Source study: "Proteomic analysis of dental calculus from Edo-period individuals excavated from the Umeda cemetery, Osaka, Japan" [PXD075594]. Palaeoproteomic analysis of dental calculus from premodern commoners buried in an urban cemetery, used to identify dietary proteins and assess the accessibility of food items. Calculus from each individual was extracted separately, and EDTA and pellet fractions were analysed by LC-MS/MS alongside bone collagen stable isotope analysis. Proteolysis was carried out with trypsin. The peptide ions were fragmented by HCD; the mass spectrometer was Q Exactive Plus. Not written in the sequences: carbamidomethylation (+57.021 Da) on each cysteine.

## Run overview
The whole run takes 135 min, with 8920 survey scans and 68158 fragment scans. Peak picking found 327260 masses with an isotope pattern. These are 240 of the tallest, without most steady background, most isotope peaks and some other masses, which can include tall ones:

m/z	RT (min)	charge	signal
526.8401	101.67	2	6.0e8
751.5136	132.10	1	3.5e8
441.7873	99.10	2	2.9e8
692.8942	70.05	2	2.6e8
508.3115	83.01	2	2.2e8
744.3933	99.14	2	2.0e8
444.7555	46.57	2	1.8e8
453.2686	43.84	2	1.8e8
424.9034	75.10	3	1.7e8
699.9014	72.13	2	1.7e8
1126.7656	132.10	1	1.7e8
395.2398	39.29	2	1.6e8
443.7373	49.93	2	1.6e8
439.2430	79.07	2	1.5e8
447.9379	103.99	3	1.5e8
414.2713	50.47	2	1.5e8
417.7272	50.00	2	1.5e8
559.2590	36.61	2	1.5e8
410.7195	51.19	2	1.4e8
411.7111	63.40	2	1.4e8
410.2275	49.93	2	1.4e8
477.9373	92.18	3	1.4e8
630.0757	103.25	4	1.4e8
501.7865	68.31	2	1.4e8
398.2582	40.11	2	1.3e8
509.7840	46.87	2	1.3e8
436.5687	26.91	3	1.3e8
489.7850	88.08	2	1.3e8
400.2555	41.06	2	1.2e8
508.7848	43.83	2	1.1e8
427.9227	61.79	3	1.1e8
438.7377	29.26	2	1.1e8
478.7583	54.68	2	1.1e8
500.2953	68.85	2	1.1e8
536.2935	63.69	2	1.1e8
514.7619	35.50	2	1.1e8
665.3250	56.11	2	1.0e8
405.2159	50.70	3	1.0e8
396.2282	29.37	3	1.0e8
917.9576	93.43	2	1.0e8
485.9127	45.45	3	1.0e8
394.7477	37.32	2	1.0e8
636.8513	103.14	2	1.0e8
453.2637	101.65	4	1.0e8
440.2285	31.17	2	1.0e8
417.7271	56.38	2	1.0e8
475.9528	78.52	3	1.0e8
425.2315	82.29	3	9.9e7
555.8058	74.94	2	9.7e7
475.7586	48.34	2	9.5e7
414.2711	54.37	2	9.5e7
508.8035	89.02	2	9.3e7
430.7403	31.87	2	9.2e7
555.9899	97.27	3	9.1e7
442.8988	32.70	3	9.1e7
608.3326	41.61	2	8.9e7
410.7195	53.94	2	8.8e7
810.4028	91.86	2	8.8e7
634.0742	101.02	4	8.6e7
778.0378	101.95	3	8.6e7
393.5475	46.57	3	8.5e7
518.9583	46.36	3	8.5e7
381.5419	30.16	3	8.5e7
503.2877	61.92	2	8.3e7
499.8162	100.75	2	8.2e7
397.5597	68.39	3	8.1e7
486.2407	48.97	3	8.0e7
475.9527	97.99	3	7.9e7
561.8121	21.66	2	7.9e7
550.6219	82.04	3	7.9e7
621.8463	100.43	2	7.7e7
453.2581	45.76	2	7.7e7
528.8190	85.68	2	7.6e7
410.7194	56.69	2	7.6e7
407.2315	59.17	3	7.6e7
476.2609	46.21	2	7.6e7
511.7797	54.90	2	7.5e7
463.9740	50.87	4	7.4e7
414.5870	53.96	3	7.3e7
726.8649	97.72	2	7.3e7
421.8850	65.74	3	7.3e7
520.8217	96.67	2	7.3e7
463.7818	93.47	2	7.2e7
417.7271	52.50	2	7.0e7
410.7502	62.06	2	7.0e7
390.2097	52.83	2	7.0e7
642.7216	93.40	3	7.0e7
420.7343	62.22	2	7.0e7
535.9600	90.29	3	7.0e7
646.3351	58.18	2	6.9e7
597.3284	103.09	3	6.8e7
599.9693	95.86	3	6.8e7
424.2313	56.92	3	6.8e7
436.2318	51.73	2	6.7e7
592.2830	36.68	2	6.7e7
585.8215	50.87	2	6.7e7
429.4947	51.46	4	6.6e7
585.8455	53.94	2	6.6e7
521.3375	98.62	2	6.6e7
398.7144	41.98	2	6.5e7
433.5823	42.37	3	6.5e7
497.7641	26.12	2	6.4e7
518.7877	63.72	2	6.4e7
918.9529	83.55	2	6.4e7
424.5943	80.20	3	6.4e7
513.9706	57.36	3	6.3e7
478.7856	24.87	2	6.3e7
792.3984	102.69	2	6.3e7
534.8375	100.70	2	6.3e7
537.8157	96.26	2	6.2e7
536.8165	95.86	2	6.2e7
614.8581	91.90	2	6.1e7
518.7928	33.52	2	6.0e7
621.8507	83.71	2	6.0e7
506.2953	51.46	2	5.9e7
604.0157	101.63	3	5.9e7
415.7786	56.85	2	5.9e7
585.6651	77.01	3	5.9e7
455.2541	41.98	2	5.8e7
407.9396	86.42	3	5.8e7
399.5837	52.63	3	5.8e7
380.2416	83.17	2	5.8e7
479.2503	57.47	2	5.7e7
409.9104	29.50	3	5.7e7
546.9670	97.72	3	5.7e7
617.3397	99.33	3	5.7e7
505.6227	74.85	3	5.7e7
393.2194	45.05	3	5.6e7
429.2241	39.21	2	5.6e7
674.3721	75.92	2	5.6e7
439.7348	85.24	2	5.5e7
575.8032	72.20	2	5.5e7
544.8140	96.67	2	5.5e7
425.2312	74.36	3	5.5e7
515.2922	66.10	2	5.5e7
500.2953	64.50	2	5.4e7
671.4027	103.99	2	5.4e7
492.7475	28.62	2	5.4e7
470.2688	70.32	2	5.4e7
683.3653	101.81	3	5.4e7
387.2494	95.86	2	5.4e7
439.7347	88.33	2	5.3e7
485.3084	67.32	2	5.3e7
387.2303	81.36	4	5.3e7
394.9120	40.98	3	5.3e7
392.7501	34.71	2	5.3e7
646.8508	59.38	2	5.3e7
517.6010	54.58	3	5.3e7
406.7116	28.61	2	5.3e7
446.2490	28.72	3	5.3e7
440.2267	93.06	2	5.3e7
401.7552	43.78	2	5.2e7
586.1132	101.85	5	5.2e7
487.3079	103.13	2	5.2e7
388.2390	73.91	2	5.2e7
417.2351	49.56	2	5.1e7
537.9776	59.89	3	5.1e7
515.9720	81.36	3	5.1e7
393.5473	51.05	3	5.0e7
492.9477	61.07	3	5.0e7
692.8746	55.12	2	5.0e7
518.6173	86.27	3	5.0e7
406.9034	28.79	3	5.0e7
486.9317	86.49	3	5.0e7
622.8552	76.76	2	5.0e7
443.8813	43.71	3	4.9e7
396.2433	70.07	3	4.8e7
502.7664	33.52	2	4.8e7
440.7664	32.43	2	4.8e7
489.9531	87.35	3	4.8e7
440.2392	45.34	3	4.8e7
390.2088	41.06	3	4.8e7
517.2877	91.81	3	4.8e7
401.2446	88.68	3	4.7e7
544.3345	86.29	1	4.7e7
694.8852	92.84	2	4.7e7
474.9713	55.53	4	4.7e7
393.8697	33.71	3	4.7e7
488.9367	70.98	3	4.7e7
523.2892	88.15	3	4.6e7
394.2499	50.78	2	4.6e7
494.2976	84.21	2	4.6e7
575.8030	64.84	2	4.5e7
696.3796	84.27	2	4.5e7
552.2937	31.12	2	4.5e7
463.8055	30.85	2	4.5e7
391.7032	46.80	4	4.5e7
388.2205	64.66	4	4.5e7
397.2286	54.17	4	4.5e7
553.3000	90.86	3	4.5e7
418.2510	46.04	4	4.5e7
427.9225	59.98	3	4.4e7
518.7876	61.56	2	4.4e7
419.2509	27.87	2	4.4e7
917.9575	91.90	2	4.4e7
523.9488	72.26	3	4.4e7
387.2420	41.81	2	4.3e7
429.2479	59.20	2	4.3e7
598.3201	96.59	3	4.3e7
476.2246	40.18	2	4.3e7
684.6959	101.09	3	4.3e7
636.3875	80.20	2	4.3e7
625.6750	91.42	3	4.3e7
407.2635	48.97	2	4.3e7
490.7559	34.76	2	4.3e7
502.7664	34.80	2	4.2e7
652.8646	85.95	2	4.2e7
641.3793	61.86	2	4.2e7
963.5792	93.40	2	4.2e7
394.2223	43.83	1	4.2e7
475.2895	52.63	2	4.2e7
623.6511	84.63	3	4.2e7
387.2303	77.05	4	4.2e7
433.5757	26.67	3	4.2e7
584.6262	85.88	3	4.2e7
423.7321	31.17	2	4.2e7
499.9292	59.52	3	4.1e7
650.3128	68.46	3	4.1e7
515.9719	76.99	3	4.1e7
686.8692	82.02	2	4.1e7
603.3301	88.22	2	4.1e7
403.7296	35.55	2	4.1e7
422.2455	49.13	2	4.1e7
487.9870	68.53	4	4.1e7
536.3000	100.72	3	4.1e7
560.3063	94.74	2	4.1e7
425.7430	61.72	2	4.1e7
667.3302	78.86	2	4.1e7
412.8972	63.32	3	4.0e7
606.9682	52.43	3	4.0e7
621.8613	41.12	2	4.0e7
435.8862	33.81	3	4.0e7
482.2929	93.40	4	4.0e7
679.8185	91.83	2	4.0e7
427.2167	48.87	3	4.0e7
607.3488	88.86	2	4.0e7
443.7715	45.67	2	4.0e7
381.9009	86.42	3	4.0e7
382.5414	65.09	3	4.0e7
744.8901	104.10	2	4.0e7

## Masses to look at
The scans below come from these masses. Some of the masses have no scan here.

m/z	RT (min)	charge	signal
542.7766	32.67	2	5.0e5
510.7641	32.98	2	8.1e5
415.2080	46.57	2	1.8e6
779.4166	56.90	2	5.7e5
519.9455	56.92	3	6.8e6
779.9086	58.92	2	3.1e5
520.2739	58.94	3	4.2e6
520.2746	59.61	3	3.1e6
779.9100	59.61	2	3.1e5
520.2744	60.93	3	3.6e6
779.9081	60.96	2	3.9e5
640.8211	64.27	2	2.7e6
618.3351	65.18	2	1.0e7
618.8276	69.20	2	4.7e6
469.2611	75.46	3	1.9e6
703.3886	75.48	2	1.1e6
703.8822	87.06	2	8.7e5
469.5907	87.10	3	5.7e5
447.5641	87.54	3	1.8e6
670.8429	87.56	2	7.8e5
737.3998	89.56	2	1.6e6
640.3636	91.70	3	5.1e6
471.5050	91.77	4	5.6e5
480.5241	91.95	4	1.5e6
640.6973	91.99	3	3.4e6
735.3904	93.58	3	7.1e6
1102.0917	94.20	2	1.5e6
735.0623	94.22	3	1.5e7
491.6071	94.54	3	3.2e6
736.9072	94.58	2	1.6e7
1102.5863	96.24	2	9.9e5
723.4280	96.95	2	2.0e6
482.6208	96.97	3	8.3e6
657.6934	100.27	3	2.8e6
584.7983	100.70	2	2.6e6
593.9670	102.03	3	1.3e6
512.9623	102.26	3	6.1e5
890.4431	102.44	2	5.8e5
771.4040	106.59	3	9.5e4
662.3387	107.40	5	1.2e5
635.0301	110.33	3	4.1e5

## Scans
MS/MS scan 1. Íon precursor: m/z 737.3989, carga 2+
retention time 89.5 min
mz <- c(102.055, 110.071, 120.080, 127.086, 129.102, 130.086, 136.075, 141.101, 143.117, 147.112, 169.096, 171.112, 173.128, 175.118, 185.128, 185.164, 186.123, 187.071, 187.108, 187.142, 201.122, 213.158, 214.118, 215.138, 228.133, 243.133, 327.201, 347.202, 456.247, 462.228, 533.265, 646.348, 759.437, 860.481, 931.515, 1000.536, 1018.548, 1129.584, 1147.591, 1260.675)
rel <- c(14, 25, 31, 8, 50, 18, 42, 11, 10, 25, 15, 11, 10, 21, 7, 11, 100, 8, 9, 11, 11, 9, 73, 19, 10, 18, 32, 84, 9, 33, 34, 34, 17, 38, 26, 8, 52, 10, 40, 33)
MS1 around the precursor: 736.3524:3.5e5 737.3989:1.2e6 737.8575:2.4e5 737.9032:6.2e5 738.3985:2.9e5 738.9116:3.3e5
Rank 1: NVLESATLLAN(+0.98)TAR
Reliability: 99%
Explained peaks:
186.123 a2
347.202 y3
214.118 b2
1018.548 y10
1147.591 y11
860.481 y8
533.265 y5
646.348 y6
1260.675 y12
462.228 y4
327.201 b3
931.515 y9
175.118 y1
215.138 internal TL
243.133 internal LE
759.437 y7
102.055 E immonium
187.142 internal TL-28
185.164 internal VL-28
1129.584 y11-18
213.158 internal VL
456.247 b4
187.071 internal AN(+0.98)
1000.536 y10-18
185.128 internal LA

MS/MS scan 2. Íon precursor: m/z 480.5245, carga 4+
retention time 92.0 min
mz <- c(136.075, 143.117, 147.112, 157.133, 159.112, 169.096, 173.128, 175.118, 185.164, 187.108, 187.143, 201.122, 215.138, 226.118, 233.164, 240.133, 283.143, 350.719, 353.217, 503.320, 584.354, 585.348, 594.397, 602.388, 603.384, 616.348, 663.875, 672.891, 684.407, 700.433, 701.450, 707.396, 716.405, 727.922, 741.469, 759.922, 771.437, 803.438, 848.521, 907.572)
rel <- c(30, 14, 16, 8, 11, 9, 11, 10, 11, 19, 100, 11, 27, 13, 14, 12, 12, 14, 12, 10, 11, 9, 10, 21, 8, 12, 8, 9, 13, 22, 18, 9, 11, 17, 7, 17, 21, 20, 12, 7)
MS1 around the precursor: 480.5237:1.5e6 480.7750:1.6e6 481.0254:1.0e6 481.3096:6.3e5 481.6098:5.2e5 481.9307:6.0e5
Rank 1: TLVSSSLIDRVVAAM(+15.99)GRK
Reliability: 90%
Explained peaks:
187.143 a2
215.138 b2
771.437 y15-64^2+
803.438 y15^2+
727.922 y14-64^2+
759.922 y14^2+
147.112 y1
684.407 y13-64^2+
616.348 y11^2+
716.405 y13^2+
672.891 y12^2+
707.396 y13-18^2+
585.348 y6-64

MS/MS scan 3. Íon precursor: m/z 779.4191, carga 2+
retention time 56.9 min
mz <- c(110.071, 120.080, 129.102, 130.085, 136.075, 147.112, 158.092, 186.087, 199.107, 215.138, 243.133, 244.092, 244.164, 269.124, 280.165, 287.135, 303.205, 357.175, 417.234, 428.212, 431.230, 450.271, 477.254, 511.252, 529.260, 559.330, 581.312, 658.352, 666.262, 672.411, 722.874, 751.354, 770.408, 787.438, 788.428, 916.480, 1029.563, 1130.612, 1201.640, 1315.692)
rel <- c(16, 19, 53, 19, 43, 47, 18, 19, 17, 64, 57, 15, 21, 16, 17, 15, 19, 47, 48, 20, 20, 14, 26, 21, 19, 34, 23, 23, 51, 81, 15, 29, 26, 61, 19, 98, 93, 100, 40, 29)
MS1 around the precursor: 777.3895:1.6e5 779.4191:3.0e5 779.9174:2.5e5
Rank 1: LENATLEDLGQARK
Reliability: 90%
Explained peaks:
1130.612 y10
916.480 y8
1029.563 y9
672.411 y6
215.138 a2
787.438 y7
243.133 b2
129.102 y1-18
357.175 b3
147.112 y1
1201.640 y11
559.330 y5
1315.692 y12
770.408 precursor-18^2+
658.352 y12^2+
511.252 b5-18
428.212 b4
130.085 y1-17
186.087 internal NA
529.260 b5
158.092 internal NA-28
269.124 internal NAT-18
244.092 internal EN
287.135 internal NAT
722.874 y13^2+

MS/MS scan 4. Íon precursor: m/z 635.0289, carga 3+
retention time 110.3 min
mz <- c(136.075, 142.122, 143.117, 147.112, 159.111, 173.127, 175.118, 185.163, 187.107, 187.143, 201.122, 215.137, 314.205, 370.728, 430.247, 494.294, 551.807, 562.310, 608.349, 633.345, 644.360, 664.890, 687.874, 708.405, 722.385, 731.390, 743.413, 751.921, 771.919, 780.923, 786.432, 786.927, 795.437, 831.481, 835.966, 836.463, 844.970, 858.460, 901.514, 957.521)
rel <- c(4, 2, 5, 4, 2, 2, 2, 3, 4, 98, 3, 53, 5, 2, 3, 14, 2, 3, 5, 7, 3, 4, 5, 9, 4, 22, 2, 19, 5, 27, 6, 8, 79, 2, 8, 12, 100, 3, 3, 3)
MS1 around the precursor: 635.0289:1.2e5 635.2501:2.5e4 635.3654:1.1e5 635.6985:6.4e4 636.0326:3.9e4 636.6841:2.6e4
Compared with scan 2, this peptide measures about 16.00 Da lighter. The peaks in common include scan 2's b2 and y1. Shifted by that mass, divided by the ion's charge: scan 2's y11^2+ to 608.349, y12^2+ to 664.890, y13^2+ to 708.405, y14^2+ to 751.921, y15^2+ to 795.437.
Rank 1: TLVSSSLIDRVVAAMGRK
Reliability: 99%
Explained peaks:
844.970 y16^2+
187.143 a2
795.437 y15^2+
215.137 b2
751.921 y14^2+
494.294 y9^2+
836.463 y16-17^2+
708.405 y13^2+
786.927 y15-17^2+
835.966 y16-18^2+
633.345 y6
786.432 y15-18^2+
608.349 y11^2+
314.205 b3
664.890 y12^2+
187.107 internal VS
147.112 y1
901.514 y17^2+
562.310 y5
201.122 internal SL
743.413 y14-17^2+
551.807 y10^2+
831.481 y8
159.111 internal VS-28
173.127 internal SL-28

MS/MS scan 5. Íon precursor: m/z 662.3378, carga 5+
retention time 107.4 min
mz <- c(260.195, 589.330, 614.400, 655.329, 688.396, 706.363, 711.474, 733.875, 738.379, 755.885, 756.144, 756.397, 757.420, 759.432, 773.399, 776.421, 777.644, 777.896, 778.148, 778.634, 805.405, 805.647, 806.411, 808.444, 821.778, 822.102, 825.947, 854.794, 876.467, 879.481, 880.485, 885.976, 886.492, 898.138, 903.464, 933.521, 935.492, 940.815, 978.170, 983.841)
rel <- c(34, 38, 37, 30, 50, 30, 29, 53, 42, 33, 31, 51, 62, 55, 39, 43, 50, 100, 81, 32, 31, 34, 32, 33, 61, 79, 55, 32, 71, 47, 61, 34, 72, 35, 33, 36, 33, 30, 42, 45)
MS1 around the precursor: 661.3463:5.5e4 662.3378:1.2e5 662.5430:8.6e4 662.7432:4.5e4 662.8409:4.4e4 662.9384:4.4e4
Rank 1: AQ(+0.98)SAEEEVHADKFITHMLDRDATPLLGAIK
Reliability: 70%
Next best: AQSAEEEVHADKFITHMLDRDATPLLGAIK via the M+1 peak (20%)
Explained peaks (top candidate):
876.467 y16^2+
757.420 y14^2+
821.778 y22^3+
825.947 y15^2+
983.841 y26^3+
260.195 y2
854.794 y23^3+
940.815 y25^3+
711.474 y7

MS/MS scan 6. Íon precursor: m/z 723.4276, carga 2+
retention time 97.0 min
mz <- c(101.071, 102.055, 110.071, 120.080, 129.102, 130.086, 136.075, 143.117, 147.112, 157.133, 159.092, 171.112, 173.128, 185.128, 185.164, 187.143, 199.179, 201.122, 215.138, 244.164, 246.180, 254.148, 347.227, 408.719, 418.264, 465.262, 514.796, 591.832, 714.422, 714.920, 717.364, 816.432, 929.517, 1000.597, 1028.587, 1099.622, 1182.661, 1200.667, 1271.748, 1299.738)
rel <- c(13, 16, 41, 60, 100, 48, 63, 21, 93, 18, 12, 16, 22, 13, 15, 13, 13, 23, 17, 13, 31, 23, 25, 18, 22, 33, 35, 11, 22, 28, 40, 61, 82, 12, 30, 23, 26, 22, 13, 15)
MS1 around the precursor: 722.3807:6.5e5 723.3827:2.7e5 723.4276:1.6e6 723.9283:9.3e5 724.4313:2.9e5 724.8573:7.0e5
Rank 1: RFAGIGDVIVATVK
Reliability: 99%
Explained peaks:
129.102 y1-18
147.112 y1
929.517 b9
816.432 b8
120.080 F immonium
130.086 y1-17
717.364 b7
514.796 b10^2+
465.262 b9^2+
246.180 y2
1028.587 b10
714.920 precursor-18^2+ iso1
1182.661 b12-18
347.227 y3
201.122 internal TV
1099.622 b11
173.128 internal TV-28
714.422 precursor-18^2+
1200.667 b12
418.264 y4
143.117 internal GI-28
408.719 b8^2+
171.112 internal GI
1299.738 b13
1271.748 a13
591.832 b12-18^2+

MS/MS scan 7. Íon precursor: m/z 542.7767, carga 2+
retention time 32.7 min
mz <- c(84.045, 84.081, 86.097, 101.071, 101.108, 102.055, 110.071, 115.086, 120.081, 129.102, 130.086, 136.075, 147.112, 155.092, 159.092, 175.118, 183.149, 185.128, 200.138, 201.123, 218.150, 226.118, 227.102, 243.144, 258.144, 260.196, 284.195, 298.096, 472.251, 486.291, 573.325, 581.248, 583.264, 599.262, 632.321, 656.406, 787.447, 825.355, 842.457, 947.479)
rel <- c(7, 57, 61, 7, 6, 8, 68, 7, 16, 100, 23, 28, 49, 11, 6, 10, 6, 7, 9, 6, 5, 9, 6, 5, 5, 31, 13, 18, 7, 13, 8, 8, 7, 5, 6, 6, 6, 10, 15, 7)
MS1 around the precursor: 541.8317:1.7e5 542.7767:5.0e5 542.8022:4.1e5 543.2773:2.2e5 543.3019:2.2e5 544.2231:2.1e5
Rank 1: HCTISPELK
Reliability: 99%
Explained peaks:
129.102 y1-18
110.071 H immonium
86.097 L/I immonium
84.081 K-17 immonium
147.112 y1
260.196 y2
130.086 y1-17
298.096 b2
486.291 y4
825.355 b7
573.325 y5
102.055 E immonium
581.248 b5-18
947.479 y8
84.045 E-18 immonium
227.102 internal PE
101.108 K immonium
787.447 y7
201.123 internal IS
599.262 b5

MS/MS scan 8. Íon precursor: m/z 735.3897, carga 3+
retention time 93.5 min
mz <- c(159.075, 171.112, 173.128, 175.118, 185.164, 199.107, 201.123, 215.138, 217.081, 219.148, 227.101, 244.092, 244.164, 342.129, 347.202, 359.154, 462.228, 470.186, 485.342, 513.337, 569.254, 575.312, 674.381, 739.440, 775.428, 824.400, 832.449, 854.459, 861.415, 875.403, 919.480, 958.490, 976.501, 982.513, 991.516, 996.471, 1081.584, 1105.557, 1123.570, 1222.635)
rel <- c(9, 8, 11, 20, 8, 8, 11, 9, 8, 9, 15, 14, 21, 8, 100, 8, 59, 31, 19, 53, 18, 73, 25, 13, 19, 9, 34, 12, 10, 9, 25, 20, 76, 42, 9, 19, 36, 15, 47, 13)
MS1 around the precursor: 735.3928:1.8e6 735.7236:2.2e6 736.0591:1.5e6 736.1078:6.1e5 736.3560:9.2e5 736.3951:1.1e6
Rank 1: KITGLPEN(+0.98)QVFGSGTVLDTAR
Reliability: 95%
Explained peaks:
347.202 y3
976.501 y10
575.312 y5
462.228 y4
513.337 b5
1123.570 y11
982.513 b9
1081.584 b10
832.449 y8
470.186 internal PEN(+0.98)Q
674.381 y6
919.480 y9
958.490 y10-18
175.118 y1
775.428 y7
485.342 a5
569.254 internal PEN(+0.98)QV
1105.557 y11-18
227.101 internal PE
244.092 internal N(+0.98)Q
1222.635 y12
854.459 b8
173.128 internal TV-28
201.123 internal TV
159.075 internal TG
215.138 internal IT
199.107 internal PE-28
217.081 internal DT
171.112 internal GL
342.129 internal PEN(+0.98)

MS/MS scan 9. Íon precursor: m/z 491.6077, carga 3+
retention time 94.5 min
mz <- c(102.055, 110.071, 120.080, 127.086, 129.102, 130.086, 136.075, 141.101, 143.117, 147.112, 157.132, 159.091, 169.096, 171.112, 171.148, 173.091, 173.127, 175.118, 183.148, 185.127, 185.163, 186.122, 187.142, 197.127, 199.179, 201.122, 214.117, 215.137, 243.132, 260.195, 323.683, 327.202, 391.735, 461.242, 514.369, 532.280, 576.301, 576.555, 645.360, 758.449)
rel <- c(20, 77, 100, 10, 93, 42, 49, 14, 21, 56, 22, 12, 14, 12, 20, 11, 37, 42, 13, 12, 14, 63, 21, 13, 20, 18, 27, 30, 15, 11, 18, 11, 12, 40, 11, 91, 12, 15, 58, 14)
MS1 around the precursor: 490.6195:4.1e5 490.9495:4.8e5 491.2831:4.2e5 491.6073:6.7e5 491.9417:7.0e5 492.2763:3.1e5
Against scan 1, the neutral mass is about 0.98 Da lighter. The peaks in common include scan 1's b2, b3 and y1. Moved by the same mass: that scan's y4 to 461.242, y5 to 532.280, y6 to 645.360, y7 to 758.449.
Rank 1: NVLESATLLANTAR
Reliability: 99%
Explained peaks:
532.280 y5
186.122 a2
645.360 y6
175.118 y1
461.242 y4
214.117 b2
102.055 E immonium
758.449 y7
327.202 b3

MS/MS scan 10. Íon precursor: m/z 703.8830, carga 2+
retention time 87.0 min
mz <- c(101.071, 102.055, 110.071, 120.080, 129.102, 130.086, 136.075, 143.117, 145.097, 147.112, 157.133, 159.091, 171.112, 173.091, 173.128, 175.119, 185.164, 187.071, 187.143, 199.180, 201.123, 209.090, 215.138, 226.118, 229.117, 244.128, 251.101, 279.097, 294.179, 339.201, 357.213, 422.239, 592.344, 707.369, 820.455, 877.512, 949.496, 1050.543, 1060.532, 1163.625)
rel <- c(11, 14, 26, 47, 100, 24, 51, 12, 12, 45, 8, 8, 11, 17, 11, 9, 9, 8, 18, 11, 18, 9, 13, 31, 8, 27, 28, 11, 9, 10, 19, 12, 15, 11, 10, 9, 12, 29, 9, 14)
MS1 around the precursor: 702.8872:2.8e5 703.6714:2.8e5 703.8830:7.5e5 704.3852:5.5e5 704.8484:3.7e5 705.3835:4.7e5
Rank 1: N(+0.98)KITEIN(+0.98)GLGAFK
Reliability: 99%
Explained peaks:
129.102 y1-18
120.080 F immonium
147.112 y1
226.118 b2-18
1050.543 y10
244.128 b2
130.086 y1-17
357.213 b3
201.123 internal IN(+0.98)-28
187.143 internal IT-28
592.344 y6
102.055 E immonium
1163.625 y11
215.138 internal IT
143.117 internal GL-28
949.496 y9
422.239 y4
171.112 internal GL
707.369 y7
339.201 b3-18
820.455 y8
294.179 y2
229.117 internal IN(+0.98)

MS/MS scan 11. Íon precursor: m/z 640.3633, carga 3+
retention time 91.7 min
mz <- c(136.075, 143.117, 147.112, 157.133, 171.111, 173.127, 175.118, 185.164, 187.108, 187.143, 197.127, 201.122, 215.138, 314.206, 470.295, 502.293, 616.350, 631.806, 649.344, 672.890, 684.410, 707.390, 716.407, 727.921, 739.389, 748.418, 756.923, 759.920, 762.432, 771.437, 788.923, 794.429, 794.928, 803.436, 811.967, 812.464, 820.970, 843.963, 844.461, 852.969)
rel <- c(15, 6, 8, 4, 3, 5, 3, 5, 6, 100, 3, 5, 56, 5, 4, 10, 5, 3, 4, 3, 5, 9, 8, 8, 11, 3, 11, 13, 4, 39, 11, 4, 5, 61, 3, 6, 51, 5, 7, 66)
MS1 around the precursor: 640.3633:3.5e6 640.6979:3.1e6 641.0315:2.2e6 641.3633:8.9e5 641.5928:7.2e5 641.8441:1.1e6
The same neutral mass as scan 2, in a different charge state and at about the same time. Recurring here: scan 2's b2, y1, y11^2+, y12^2+, y13^2+, y14^2+ and y15^2+.
Rank 1: TLVSSSLIDRVVAAM(+15.99)GRK
Reliability: 99%
Explained peaks:
187.143 a2
852.969 y16^2+
803.436 y15^2+
215.138 b2
820.970 y16-64^2+
771.437 y15-64^2+
759.920 y14^2+
502.293 y9^2+
727.921 y14-64^2+
716.407 y13^2+
147.112 y1
844.461 y16-17^2+
187.108 internal VS
143.117 internal VA-28
201.122 internal SL
684.410 y7-64
314.206 b3
843.963 y16-18^2+
794.928 y15-17^2+
173.127 internal SL-28
616.350 y11^2+
470.295 y9-64^2+
794.429 y15-18^2+
649.344 y6
672.890 y12^2+
171.111 internal VA
197.127 b2-18

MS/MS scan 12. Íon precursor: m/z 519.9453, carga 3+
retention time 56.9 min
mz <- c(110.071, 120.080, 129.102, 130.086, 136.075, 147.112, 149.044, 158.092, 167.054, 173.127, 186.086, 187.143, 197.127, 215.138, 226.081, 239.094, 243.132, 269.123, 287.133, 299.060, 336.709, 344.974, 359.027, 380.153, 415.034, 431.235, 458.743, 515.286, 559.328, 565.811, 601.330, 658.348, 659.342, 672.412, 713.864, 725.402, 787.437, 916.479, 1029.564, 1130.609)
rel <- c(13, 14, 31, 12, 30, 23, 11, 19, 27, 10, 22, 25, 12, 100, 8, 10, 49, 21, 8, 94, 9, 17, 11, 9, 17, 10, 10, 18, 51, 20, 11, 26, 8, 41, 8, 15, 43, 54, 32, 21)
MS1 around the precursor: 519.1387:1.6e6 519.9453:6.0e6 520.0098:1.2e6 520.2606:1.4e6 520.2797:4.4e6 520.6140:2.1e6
Same neutral mass as scan 3, at another charge and at about the same time. Shared peaks include scan 3's y1, y5, y6, y7, y8, y9, y10 and y12^2+.
Rank 1: LENATLEDLGQARK
Reliability: 99%
Explained peaks:
215.138 a2
916.479 y8
559.328 y5
243.132 b2
787.437 y7
672.412 y6
1029.564 y9
129.102 y1-18
658.348 y12^2+
147.112 y1
186.086 internal NA
1130.609 y10
269.123 internal NAT-18
565.811 y10^2+
158.092 internal NA-28
515.286 y9^2+
130.086 y1-17
601.330 y11^2+
458.743 y8^2+
336.709 y6^2+
287.133 internal NAT
713.864 y13-18^2+

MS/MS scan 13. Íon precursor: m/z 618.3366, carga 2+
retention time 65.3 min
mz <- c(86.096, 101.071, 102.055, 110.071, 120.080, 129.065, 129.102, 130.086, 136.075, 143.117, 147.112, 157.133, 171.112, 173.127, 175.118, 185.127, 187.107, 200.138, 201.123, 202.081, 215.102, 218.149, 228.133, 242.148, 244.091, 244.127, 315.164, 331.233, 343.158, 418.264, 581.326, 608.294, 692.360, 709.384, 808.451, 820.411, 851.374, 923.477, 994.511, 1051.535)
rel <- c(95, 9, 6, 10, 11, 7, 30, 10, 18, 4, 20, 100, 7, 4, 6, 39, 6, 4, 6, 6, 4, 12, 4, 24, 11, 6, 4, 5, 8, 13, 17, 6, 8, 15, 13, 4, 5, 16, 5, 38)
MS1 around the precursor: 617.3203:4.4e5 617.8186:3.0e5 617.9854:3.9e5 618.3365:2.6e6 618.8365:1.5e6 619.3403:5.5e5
Rank 1: ALGADVQYSIAK
Reliability: 99%
Explained peaks:
157.133 a2
86.096 L/I immonium
185.127 b2
1051.535 y10
129.102 y1-18
242.148 b3
147.112 y1
136.075 Y immonium
581.326 y5
923.477 y8
709.384 y6
808.451 y7
418.264 y4
218.149 y2
244.091 internal GAD
130.086 y1-17
101.071 Q immonium
343.158 internal DVQ
692.360 y6-17
171.112 internal LG
129.065 internal GA
187.107 internal DV-28
201.123 y2-17
331.233 y3
994.511 y9
228.133 internal VQ
143.117 internal LG-28
200.138 y2-18
215.102 internal DV

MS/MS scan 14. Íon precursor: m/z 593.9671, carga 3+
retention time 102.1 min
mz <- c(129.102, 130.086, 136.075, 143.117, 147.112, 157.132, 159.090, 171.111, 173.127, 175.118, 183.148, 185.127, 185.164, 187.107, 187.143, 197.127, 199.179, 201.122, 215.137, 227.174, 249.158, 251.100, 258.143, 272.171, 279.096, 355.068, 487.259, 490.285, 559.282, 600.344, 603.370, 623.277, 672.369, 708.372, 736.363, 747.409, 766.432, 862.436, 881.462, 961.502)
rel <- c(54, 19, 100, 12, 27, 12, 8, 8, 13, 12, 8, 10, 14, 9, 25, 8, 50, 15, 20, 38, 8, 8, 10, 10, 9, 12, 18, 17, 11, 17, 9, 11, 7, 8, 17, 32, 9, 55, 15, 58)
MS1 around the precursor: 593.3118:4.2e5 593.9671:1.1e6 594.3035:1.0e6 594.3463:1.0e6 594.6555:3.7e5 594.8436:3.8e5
Rank 1: KAFEM(+15.99)LYDYITLEK
Reliability: 99%
Explained peaks:
136.075 Y immonium
129.102 y1-18
147.112 y1
130.086 y1-17
736.363 b6
490.285 y4
881.462 y7
623.277 b5
559.282 b5-64
258.143 y2-18
766.432 y6
603.370 y5
708.372 a6
672.369 b6-64

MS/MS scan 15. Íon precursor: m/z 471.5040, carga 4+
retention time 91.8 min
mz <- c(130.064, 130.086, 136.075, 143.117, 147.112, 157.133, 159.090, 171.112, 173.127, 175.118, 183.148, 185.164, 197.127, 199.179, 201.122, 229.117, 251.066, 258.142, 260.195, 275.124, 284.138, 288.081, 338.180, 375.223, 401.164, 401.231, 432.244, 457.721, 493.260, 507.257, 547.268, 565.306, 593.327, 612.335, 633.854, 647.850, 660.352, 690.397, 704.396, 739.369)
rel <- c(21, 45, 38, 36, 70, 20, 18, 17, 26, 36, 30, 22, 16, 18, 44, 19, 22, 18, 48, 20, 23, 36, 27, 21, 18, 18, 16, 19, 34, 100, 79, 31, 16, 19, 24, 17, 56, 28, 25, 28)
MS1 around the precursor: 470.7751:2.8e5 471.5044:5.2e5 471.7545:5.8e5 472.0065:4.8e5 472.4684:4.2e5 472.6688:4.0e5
Rank 1: HHKPMPWVPIIDGDLK
Reliability: 99%
Explained peaks:
507.257 b8^2+
547.268 y5
147.112 y1
660.352 y6
260.195 y2
130.086 y1-17
201.122 internal ID-28
288.081 internal DGD
284.138 internal PW
375.223 y3
275.124 b2
457.721 b7^2+
229.117 internal ID
401.164 internal IDGD
159.090 W immonium
432.244 y4
197.127 internal VP

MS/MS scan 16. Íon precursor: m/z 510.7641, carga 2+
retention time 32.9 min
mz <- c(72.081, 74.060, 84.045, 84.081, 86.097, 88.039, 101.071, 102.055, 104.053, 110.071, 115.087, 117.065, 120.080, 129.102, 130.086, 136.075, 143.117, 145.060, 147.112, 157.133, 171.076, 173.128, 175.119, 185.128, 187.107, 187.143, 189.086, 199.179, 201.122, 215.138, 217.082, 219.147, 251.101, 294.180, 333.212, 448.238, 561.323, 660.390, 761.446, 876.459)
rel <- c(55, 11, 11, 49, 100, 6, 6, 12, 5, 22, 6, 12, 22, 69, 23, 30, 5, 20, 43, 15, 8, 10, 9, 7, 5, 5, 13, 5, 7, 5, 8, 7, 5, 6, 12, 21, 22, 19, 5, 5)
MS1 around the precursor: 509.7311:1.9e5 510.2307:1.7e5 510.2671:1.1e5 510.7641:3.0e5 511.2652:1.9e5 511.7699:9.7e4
Rank 1: SGDTVLN(+0.98)SVK
Reliability: 99%
Explained peaks:
86.097 L/I immonium
129.102 y1-18
72.081 V immonium
84.081 K-17 immonium
147.112 y1
130.086 y1-17
561.323 y5
448.238 y4
145.060 b2
660.390 y6
189.086 internal DT-28
333.212 y3
117.065 a2
74.060 T immonium
173.128 internal TV-28
217.082 internal DT
201.122 internal TV
88.039 D immonium
187.107 internal SV
876.459 y8

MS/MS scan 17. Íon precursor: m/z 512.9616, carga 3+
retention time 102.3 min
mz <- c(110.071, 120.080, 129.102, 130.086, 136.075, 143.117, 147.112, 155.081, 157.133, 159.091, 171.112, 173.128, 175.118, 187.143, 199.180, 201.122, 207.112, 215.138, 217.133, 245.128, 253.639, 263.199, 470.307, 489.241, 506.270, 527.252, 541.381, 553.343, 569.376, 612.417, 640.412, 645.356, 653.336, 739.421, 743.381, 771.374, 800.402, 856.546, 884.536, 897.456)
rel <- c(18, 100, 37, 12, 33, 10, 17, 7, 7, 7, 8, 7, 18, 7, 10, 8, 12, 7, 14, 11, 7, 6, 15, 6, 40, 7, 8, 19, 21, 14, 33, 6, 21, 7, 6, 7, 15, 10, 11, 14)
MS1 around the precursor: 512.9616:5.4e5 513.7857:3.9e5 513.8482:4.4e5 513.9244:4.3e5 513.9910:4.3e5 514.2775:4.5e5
Rank 1: RITVVAPFFPYAR
Reliability: 99%
Explained peaks:
120.080 F immonium
506.270 y4
136.075 Y immonium
640.412 b6
653.336 y5
569.376 b5
175.118 y1
470.307 b4
800.402 y6
612.417 a6
897.456 y7
884.536 b8
245.128 y4-17^2+
143.117 internal VA-28
201.122 internal TV
541.381 a5
171.112 internal VA
253.639 y4^2+
173.128 internal TV-28
187.143 internal IT-28
215.138 internal IT
489.241 y4-17

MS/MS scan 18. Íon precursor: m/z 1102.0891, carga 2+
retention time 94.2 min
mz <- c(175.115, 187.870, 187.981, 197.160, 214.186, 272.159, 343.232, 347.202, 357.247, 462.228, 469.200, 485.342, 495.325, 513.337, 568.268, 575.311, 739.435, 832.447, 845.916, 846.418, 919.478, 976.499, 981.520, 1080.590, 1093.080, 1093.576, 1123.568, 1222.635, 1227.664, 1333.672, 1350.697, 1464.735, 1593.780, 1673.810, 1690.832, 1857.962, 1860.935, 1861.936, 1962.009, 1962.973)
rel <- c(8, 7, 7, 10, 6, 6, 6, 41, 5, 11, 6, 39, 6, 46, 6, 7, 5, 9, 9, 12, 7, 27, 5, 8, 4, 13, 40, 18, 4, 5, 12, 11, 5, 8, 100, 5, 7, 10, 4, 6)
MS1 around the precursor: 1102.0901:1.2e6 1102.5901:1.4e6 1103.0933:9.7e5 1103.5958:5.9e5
Compared with scan 8, the neutral mass is about 0.98 Da lighter. Recurring here: that scan's y3, y4, y5, y8, y9, y10, y11 and y12. Shifted by that mass: that scan's b10 to 1080.590.
Rank 1: KITGLPENQVFGSGTVLDTAR
Reliability: 99%
Explained peaks:
1690.832 y16
513.337 b5
347.202 y3
1123.568 y11
485.342 a5
976.499 y10
1222.635 y12
1093.576 precursor-17^2+
846.418 y16^2+ iso1
1350.697 y13
1464.735 y14
462.228 y4
1861.936 y18 iso1
832.447 y8
845.916 y16^2+
1673.810 y16-17
1080.590 b10
575.311 y5
1860.935 y18
919.478 y9
495.325 b5-18
272.159 internal ITG
568.268 internal PENQV
343.232 b3
469.200 internal PENQ
739.435 b7
1593.780 y15
1333.672 y13-17
1093.080 precursor-18^2+
1227.664 b11

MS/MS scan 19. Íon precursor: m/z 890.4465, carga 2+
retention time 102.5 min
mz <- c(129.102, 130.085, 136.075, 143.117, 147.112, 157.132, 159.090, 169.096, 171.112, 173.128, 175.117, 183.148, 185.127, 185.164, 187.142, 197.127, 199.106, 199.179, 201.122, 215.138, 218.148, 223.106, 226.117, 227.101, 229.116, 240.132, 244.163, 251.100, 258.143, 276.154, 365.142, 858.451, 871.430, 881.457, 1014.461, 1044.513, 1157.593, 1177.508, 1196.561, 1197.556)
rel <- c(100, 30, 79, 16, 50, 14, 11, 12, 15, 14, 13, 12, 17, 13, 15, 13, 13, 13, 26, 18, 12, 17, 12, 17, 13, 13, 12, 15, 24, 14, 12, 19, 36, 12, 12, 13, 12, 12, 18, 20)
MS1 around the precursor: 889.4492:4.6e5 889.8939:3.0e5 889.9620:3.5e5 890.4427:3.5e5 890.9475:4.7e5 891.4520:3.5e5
Rank 1: KAFEM(+15.99)LYDYITLEK
Reliability: 99%
Explained peaks:
129.102 y1-18
136.075 Y immonium
147.112 y1
130.085 y1-17
258.143 y2-18
276.154 y2
1044.513 y8
881.457 y7
1157.593 y9
1177.508 b9
1014.461 b8

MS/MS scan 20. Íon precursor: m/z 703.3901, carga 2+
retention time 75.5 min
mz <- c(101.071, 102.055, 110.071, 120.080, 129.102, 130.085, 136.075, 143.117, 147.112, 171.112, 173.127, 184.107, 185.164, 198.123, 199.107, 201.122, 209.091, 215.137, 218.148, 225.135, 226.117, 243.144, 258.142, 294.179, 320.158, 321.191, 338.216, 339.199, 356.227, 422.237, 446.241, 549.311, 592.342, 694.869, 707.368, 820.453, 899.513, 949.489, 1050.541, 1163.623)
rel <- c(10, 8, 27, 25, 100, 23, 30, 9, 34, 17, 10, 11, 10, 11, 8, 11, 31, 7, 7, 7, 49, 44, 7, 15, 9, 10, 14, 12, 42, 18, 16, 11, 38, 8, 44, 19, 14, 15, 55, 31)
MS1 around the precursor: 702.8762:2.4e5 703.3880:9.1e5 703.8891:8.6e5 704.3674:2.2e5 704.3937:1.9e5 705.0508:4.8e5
Relative to scan 10, this peptide measures about 0.99 Da lighter. Shared peaks include that scan's y2, y4, y6, y7, y8, y9, y10 and y11. Moved by the same mass: that scan's b2 to 243.144, b3 to 356.227.
Rank 1: NKITEIN(+0.98)GLGAFK
Reliability: 99%
Explained peaks:
129.102 y1-18
1050.541 y10
226.117 b2-17
707.368 y7
243.144 b2
356.227 b3
592.342 y6
147.112 y1
1163.623 y11
120.080 F immonium
130.085 y1-17
820.453 y8
422.237 y4
171.112 internal GL
949.489 y9
294.179 y2
338.216 b3-18
339.199 b3-17
143.117 internal GL-28
694.869 precursor-17^2+
102.055 E immonium
215.137 internal IT
225.135 b2-18

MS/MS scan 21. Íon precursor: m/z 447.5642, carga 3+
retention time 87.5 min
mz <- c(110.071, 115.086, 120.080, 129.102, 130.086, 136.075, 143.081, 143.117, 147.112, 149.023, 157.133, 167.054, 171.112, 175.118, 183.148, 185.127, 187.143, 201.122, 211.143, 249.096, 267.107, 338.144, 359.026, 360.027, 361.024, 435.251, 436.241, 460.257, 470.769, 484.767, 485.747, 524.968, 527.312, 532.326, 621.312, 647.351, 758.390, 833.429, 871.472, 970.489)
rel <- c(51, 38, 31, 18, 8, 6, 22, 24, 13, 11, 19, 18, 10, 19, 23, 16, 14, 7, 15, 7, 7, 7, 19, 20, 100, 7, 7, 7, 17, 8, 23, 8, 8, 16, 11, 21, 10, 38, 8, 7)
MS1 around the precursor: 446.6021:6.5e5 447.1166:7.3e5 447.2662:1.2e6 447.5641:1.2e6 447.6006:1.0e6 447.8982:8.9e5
Rank 1: VAAEHWDMLLR
Reliability: 99%
Explained peaks:
110.071 H immonium
833.429 y6
143.117 a2
485.747 y7^2+
647.351 y5
175.118 y1
532.326 y4
171.112 b2
970.489 y7
338.144 internal AEH

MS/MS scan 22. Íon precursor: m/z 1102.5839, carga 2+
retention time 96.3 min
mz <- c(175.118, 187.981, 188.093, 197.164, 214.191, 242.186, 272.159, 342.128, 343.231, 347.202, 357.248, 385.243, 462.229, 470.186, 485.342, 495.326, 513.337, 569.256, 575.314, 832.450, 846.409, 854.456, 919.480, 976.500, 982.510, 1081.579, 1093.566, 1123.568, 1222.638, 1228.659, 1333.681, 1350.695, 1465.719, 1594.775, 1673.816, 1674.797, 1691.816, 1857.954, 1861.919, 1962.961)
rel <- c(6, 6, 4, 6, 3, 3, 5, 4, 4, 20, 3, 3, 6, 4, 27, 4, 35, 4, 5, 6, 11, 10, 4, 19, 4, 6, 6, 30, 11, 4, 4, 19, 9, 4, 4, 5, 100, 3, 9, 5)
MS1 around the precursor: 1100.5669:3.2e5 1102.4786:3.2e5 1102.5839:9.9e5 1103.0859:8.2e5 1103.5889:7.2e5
Same neutral mass as scan 8, in a different charge state, but 3 min later. Shared peaks include scan 8's y3, y4, y5, y8, y9, y10, y11 and y12.
Rank 1: KITGLPEN(+0.98)QVFGSGTVLDTAR
Reliability: 99%
Explained peaks:
1691.816 y16
513.337 b5
1123.568 y11
485.342 a5
347.202 y3
1350.695 y13
976.500 y10
1222.638 y12
846.409 y16^2+
854.456 b8
1465.719 y14
1861.919 y18
1093.566 precursor-18^2+
832.450 y8
1081.579 b10
175.118 y1
462.229 y4
1674.797 y16-17
1962.961 y19
272.159 internal ITG
575.314 y5
982.510 b9
1594.775 y15
919.480 y9
1333.681 y13-17
470.186 internal PEN(+0.98)Q
569.256 internal PEN(+0.98)QV
1673.816 y16-18
343.231 b3
495.326 b5-18
1228.659 b11
342.128 internal PEN(+0.98)
1857.954 b18
385.243 internal ITGL
214.191 a2
242.186 b2

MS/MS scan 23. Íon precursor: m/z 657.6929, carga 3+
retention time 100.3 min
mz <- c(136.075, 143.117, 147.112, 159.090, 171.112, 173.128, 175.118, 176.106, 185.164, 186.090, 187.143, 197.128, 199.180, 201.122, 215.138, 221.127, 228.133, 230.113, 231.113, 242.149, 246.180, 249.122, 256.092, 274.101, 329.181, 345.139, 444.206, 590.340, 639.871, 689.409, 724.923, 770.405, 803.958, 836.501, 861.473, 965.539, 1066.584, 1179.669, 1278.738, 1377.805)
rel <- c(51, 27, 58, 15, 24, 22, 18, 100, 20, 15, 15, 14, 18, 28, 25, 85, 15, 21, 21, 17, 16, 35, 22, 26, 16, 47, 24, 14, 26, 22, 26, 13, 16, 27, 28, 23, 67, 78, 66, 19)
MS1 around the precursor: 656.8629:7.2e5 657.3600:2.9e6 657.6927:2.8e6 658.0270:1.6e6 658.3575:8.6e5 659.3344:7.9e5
Rank 1: FTDSAAVVLTEYRGLTVK via the M+1 peak
Reliability: 99%
Explained peaks:
221.127 a2
1179.669 y10
1066.584 y9
1278.738 y11
147.112 y1
136.075 Y immonium
345.139 internal DSAA
249.122 b2
201.122 internal TV
861.473 y16^2+
143.117 internal AV-28
836.501 y7
274.101 internal DSA
724.923 y13^2+
639.871 y11^2+
215.138 internal LT
171.112 internal AV
965.539 y8
173.128 internal TV-28
689.409 y12^2+
256.092 internal DSA-18
230.113 internal SAA
231.113 b2-18
1377.805 y12
242.149 internal AAV
246.180 y2
329.181 internal SAAV
803.958 y15^2+
187.143 internal LT-28
590.340 y10^2+
197.128 internal LT-18

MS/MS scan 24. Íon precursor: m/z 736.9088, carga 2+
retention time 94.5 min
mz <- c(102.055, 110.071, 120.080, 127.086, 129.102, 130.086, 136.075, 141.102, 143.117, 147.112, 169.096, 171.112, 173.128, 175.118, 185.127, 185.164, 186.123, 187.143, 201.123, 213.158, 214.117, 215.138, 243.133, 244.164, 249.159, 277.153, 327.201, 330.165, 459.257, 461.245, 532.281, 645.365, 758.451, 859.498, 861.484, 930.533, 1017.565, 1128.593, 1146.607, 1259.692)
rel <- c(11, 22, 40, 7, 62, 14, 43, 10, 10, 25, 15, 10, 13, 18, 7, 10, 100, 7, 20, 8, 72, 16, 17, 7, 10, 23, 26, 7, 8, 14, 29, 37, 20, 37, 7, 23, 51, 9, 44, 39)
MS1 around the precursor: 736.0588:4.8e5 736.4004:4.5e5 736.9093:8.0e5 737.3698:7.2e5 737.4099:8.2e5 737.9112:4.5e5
Same neutral mass as scan 9, in a different charge state and at about the same time. The peaks in common include that scan's b2, b3, y1, y4, y5, y6 and y7.
Rank 1: NVLESATLLANTAR
Reliability: 99%
Explained peaks:
186.123 a2
214.117 b2
1017.565 y10
1146.607 y11
1259.692 y12
859.498 y8
645.365 y6
532.281 y5
327.201 b3
930.533 y9
758.451 y7
175.118 y1
243.133 internal LE
215.138 internal TL
461.245 y4
102.055 E immonium
185.164 internal VL-28
1128.593 y11-18
213.158 internal VL
330.165 internal LES
187.143 internal TL-28
185.127 internal LA

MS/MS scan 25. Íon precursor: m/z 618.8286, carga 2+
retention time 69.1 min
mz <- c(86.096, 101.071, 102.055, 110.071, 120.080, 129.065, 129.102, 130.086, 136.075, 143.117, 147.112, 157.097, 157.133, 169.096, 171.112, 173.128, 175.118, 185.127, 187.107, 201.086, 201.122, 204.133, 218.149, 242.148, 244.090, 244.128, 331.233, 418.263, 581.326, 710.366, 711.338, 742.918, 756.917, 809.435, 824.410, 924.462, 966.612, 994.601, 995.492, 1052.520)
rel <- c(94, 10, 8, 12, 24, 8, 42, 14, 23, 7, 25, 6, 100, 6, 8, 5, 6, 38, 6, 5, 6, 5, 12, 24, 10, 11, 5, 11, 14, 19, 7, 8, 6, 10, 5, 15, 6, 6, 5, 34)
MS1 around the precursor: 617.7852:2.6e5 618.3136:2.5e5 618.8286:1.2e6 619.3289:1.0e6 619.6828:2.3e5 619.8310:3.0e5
Against scan 13, this peptide measures about 0.98 Da heavier. Shared peaks include scan 13's b2, b3, y1, y2, y3, y4 and y5. Shifted by that mass: that scan's y6 to 710.366, y7 to 809.435, y8 to 924.462, y9 to 995.492, y10 to 1052.520.
Rank 1: ALGADVQ(+0.98)YSIAK
Reliability: 99%
Explained peaks:
157.133 a2
86.096 L/I immonium
129.102 y1-18
185.127 b2
1052.520 y10
147.112 y1
242.148 b3
136.075 Y immonium
710.366 y6
924.462 y8
130.086 y1-17
581.326 y5
218.149 y2
418.263 y4
244.090 internal GAD
101.071 internal GA-28
809.435 y7
171.112 internal LG
129.065 internal GA
143.117 internal LG-28
201.122 y2-17
995.492 y9
331.233 y3

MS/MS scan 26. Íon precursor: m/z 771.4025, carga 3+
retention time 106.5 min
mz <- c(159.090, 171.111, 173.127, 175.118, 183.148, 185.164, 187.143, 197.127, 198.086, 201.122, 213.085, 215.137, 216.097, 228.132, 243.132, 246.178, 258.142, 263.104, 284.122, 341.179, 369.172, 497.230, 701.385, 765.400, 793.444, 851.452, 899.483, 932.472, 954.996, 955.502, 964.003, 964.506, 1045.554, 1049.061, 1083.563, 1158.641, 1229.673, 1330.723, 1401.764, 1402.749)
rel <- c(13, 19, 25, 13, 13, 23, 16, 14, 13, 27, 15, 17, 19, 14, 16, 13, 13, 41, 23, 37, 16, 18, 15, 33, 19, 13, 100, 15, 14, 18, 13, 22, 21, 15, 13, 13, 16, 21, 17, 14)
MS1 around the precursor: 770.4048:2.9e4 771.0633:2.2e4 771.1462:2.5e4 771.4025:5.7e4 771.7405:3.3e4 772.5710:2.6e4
Rank 1: QSGLEPDALATAILNRDAETVK
Reliability: 90%
Explained peaks:
899.483 y17^2+
765.400 precursor-18^3+
201.122 internal TV
173.127 internal TV-28
284.122 internal PDA
964.506 y18^2+ iso1
1330.723 y12
1045.554 y9
216.097 b2
793.444 y15^2+
171.111 internal GL
955.502 y18-17^2+
497.230 b5-18
215.137 internal LE-28
1401.764 y13
369.172 b4-17
243.132 internal LE
1229.673 y11
1049.061 y20^2+
701.385 y13^2+
213.085 internal PD
932.472 y8
228.132 internal LN
954.996 y18-18^2+
964.003 y18^2+
198.086 b2-18
1158.641 y10
246.178 y2
258.142 internal SGL

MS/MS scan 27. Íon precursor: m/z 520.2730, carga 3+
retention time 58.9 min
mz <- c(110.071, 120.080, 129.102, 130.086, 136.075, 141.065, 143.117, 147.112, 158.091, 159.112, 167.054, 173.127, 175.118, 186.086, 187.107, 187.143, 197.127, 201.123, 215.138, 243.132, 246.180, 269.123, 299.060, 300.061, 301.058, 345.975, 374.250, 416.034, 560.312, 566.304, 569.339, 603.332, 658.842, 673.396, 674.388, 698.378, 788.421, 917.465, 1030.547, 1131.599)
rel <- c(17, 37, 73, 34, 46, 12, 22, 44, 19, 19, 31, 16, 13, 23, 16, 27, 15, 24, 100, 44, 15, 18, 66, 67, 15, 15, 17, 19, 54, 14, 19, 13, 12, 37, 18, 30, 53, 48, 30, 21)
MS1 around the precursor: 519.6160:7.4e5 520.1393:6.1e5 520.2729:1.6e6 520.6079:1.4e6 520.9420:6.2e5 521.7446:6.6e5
Relative to scan 3, the neutral mass is about 0.97 Da heavier. The peaks in common include scan 3's b2 and y1. Shifted by that mass: that scan's y5 to 560.312, y6 to 673.396, y7 to 788.421, y8 to 917.465, y9 to 1030.547.
Rank 1: LENATLEDLGQ(+0.98)ARK
Reliability: 98%
Explained peaks:
215.138 a2
129.102 y1-18
560.312 y5
788.421 y7
917.465 y8
243.132 b2
147.112 y1
673.396 y6
130.086 y1-17
1030.547 y9
186.086 internal NA
1131.599 y10
158.091 internal NA-28
374.250 y3
566.304 y10^2+
658.842 y12^2+

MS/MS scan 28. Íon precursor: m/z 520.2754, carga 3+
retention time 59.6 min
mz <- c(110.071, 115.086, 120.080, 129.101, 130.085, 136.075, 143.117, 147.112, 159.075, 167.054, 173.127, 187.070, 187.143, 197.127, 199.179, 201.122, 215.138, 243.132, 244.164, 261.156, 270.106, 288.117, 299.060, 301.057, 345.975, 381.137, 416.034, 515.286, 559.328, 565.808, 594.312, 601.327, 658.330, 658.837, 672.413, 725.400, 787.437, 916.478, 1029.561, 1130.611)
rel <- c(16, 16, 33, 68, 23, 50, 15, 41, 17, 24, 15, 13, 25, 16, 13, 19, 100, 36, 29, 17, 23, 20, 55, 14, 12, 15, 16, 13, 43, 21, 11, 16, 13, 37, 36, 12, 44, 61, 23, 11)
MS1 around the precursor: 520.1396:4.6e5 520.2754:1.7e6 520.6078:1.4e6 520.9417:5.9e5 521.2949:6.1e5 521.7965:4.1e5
Same precursor as scan 27. A modification may sit on another residue here, which would move the fragments between the two sites. Shared peaks include scan 27's b2, y1 and y12^2+.
Rank 1: LEN(+0.98)ATLEDLGQARK
Reliability: 99%
Explained peaks:
215.138 a2
129.101 y1-18
916.478 y8
787.437 y7
559.328 y5
147.112 y1
658.837 y12^2+
672.413 y6
243.132 b2
130.085 y1-17
1029.561 y9
270.106 internal N(+0.98)AT-18
565.808 y10^2+
288.117 internal N(+0.98)AT
159.075 internal N(+0.98)A-28
601.327 y11^2+
187.070 internal N(+0.98)A
515.286 y9^2+
1130.611 y10

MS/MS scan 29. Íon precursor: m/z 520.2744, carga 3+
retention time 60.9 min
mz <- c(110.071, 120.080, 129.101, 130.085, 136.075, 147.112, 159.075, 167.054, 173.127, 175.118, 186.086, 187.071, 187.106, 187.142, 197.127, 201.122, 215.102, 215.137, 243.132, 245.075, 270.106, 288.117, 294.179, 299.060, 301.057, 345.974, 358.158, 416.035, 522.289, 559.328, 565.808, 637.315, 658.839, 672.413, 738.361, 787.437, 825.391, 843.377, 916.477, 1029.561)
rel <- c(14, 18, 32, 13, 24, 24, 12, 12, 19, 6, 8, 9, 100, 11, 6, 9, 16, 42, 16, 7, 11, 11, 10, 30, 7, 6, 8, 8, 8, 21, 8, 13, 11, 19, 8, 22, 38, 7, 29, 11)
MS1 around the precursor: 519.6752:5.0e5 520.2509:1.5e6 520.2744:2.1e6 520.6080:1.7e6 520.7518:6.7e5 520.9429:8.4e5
The same precursor as scan 28. Recurring here: scan 28's y1, y5, y6, y7, y8, y9, y10^2+ and y12^2+.
Rank 1: LEN(+0.98)ATLEDLGQARK
Reliability: 99%
Explained peaks:
215.137 a2
129.101 y1-18
916.477 y8
147.112 y1
787.437 y7
559.328 y5
672.413 y6
243.132 b2
130.085 y1-17
1029.561 y9
288.117 internal N(+0.98)AT
270.106 internal N(+0.98)AT-18
658.839 y12^2+
358.158 b3
565.808 y10^2+

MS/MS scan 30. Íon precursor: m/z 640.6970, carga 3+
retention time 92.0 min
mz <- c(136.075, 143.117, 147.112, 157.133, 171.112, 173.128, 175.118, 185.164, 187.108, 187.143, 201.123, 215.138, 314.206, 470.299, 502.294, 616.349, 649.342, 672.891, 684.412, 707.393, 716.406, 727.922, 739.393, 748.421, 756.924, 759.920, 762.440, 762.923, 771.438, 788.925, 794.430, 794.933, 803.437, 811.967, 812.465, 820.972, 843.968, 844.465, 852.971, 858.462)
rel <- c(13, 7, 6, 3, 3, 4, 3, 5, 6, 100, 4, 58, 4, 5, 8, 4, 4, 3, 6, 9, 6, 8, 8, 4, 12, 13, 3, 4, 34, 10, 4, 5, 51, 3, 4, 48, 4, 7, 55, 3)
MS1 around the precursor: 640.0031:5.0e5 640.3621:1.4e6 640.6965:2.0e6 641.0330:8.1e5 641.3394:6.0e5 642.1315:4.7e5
Rank 1: TLVSSSLIDRVVAAM(+15.99)GRK via the M+1 peak
Reliability: 99%
Explained peaks:
187.143 a2
215.138 b2
852.971 y16^2+
803.437 y15^2+
820.972 y16-64^2+
771.438 y15-64^2+
759.920 y14^2+
502.294 y9^2+
727.922 y14-64^2+
143.117 internal VA-28
844.465 y16-17^2+
147.112 y1
684.412 y7-64
716.406 y13^2+
187.108 internal VS
794.933 y15-18^2+ iso1
843.968 y16-18^2+
314.206 b3
201.123 internal SL
794.430 y15-18^2+
616.349 y11^2+
173.128 internal SL-28
649.342 y6
672.891 y12^2+
171.112 internal VA

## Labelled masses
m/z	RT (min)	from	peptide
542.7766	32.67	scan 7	HCTISPELK
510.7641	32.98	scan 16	SGDTVLN(+0.98)SVK
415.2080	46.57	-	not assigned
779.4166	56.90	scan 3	LENATLEDLGQARK
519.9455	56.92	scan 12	LENATLEDLGQARK
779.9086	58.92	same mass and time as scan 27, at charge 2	LENATLEDLGQ(+0.98)ARK
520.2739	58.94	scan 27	LENATLEDLGQ(+0.98)ARK
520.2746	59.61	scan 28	LEN(+0.98)ATLEDLGQARK
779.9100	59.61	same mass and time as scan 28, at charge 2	LEN(+0.98)ATLEDLGQARK
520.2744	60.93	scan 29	LEN(+0.98)ATLEDLGQARK
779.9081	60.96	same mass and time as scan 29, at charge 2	LEN(+0.98)ATLEDLGQARK
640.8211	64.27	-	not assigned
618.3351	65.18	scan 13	ALGADVQYSIAK
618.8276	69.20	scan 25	ALGADVQ(+0.98)YSIAK
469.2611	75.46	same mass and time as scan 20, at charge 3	NKITEIN(+0.98)GLGAFK
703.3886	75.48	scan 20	NKITEIN(+0.98)GLGAFK
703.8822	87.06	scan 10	N(+0.98)KITEIN(+0.98)GLGAFK
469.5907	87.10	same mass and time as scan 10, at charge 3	N(+0.98)KITEIN(+0.98)GLGAFK
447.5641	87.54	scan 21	VAAEHWDMLLR
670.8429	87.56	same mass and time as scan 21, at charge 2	VAAEHWDMLLR
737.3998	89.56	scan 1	NVLESATLLAN(+0.98)TAR
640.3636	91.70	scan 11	TLVSSSLIDRVVAAM(+15.99)GRK
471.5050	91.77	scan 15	HHKPMPWVPIIDGDLK
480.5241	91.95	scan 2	TLVSSSLIDRVVAAM(+15.99)GRK
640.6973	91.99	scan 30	TLVSSSLIDRVVAAM(+15.99)GRK via the M+1 peak
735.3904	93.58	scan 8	KITGLPEN(+0.98)QVFGSGTVLDTAR
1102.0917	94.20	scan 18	KITGLPENQVFGSGTVLDTAR
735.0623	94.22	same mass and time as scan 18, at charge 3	KITGLPENQVFGSGTVLDTAR
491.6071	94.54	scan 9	NVLESATLLANTAR
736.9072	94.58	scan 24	NVLESATLLANTAR
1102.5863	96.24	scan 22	KITGLPEN(+0.98)QVFGSGTVLDTAR
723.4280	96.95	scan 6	RFAGIGDVIVATVK
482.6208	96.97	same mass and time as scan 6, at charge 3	RFAGIGDVIVATVK
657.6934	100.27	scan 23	FTDSAAVVLTEYRGLTVK via the M+1 peak
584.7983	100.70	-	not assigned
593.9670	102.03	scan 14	KAFEM(+15.99)LYDYITLEK
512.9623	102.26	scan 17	RITVVAPFFPYAR
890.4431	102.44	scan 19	KAFEM(+15.99)LYDYITLEK
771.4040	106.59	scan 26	QSGLEPDALATAILNRDAETVK
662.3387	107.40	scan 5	AQ(+0.98)SAEEEVHADKFITHMLDRDATPLLGAIK (uncertain)
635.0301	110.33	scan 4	TLVSSSLIDRVVAAMGRK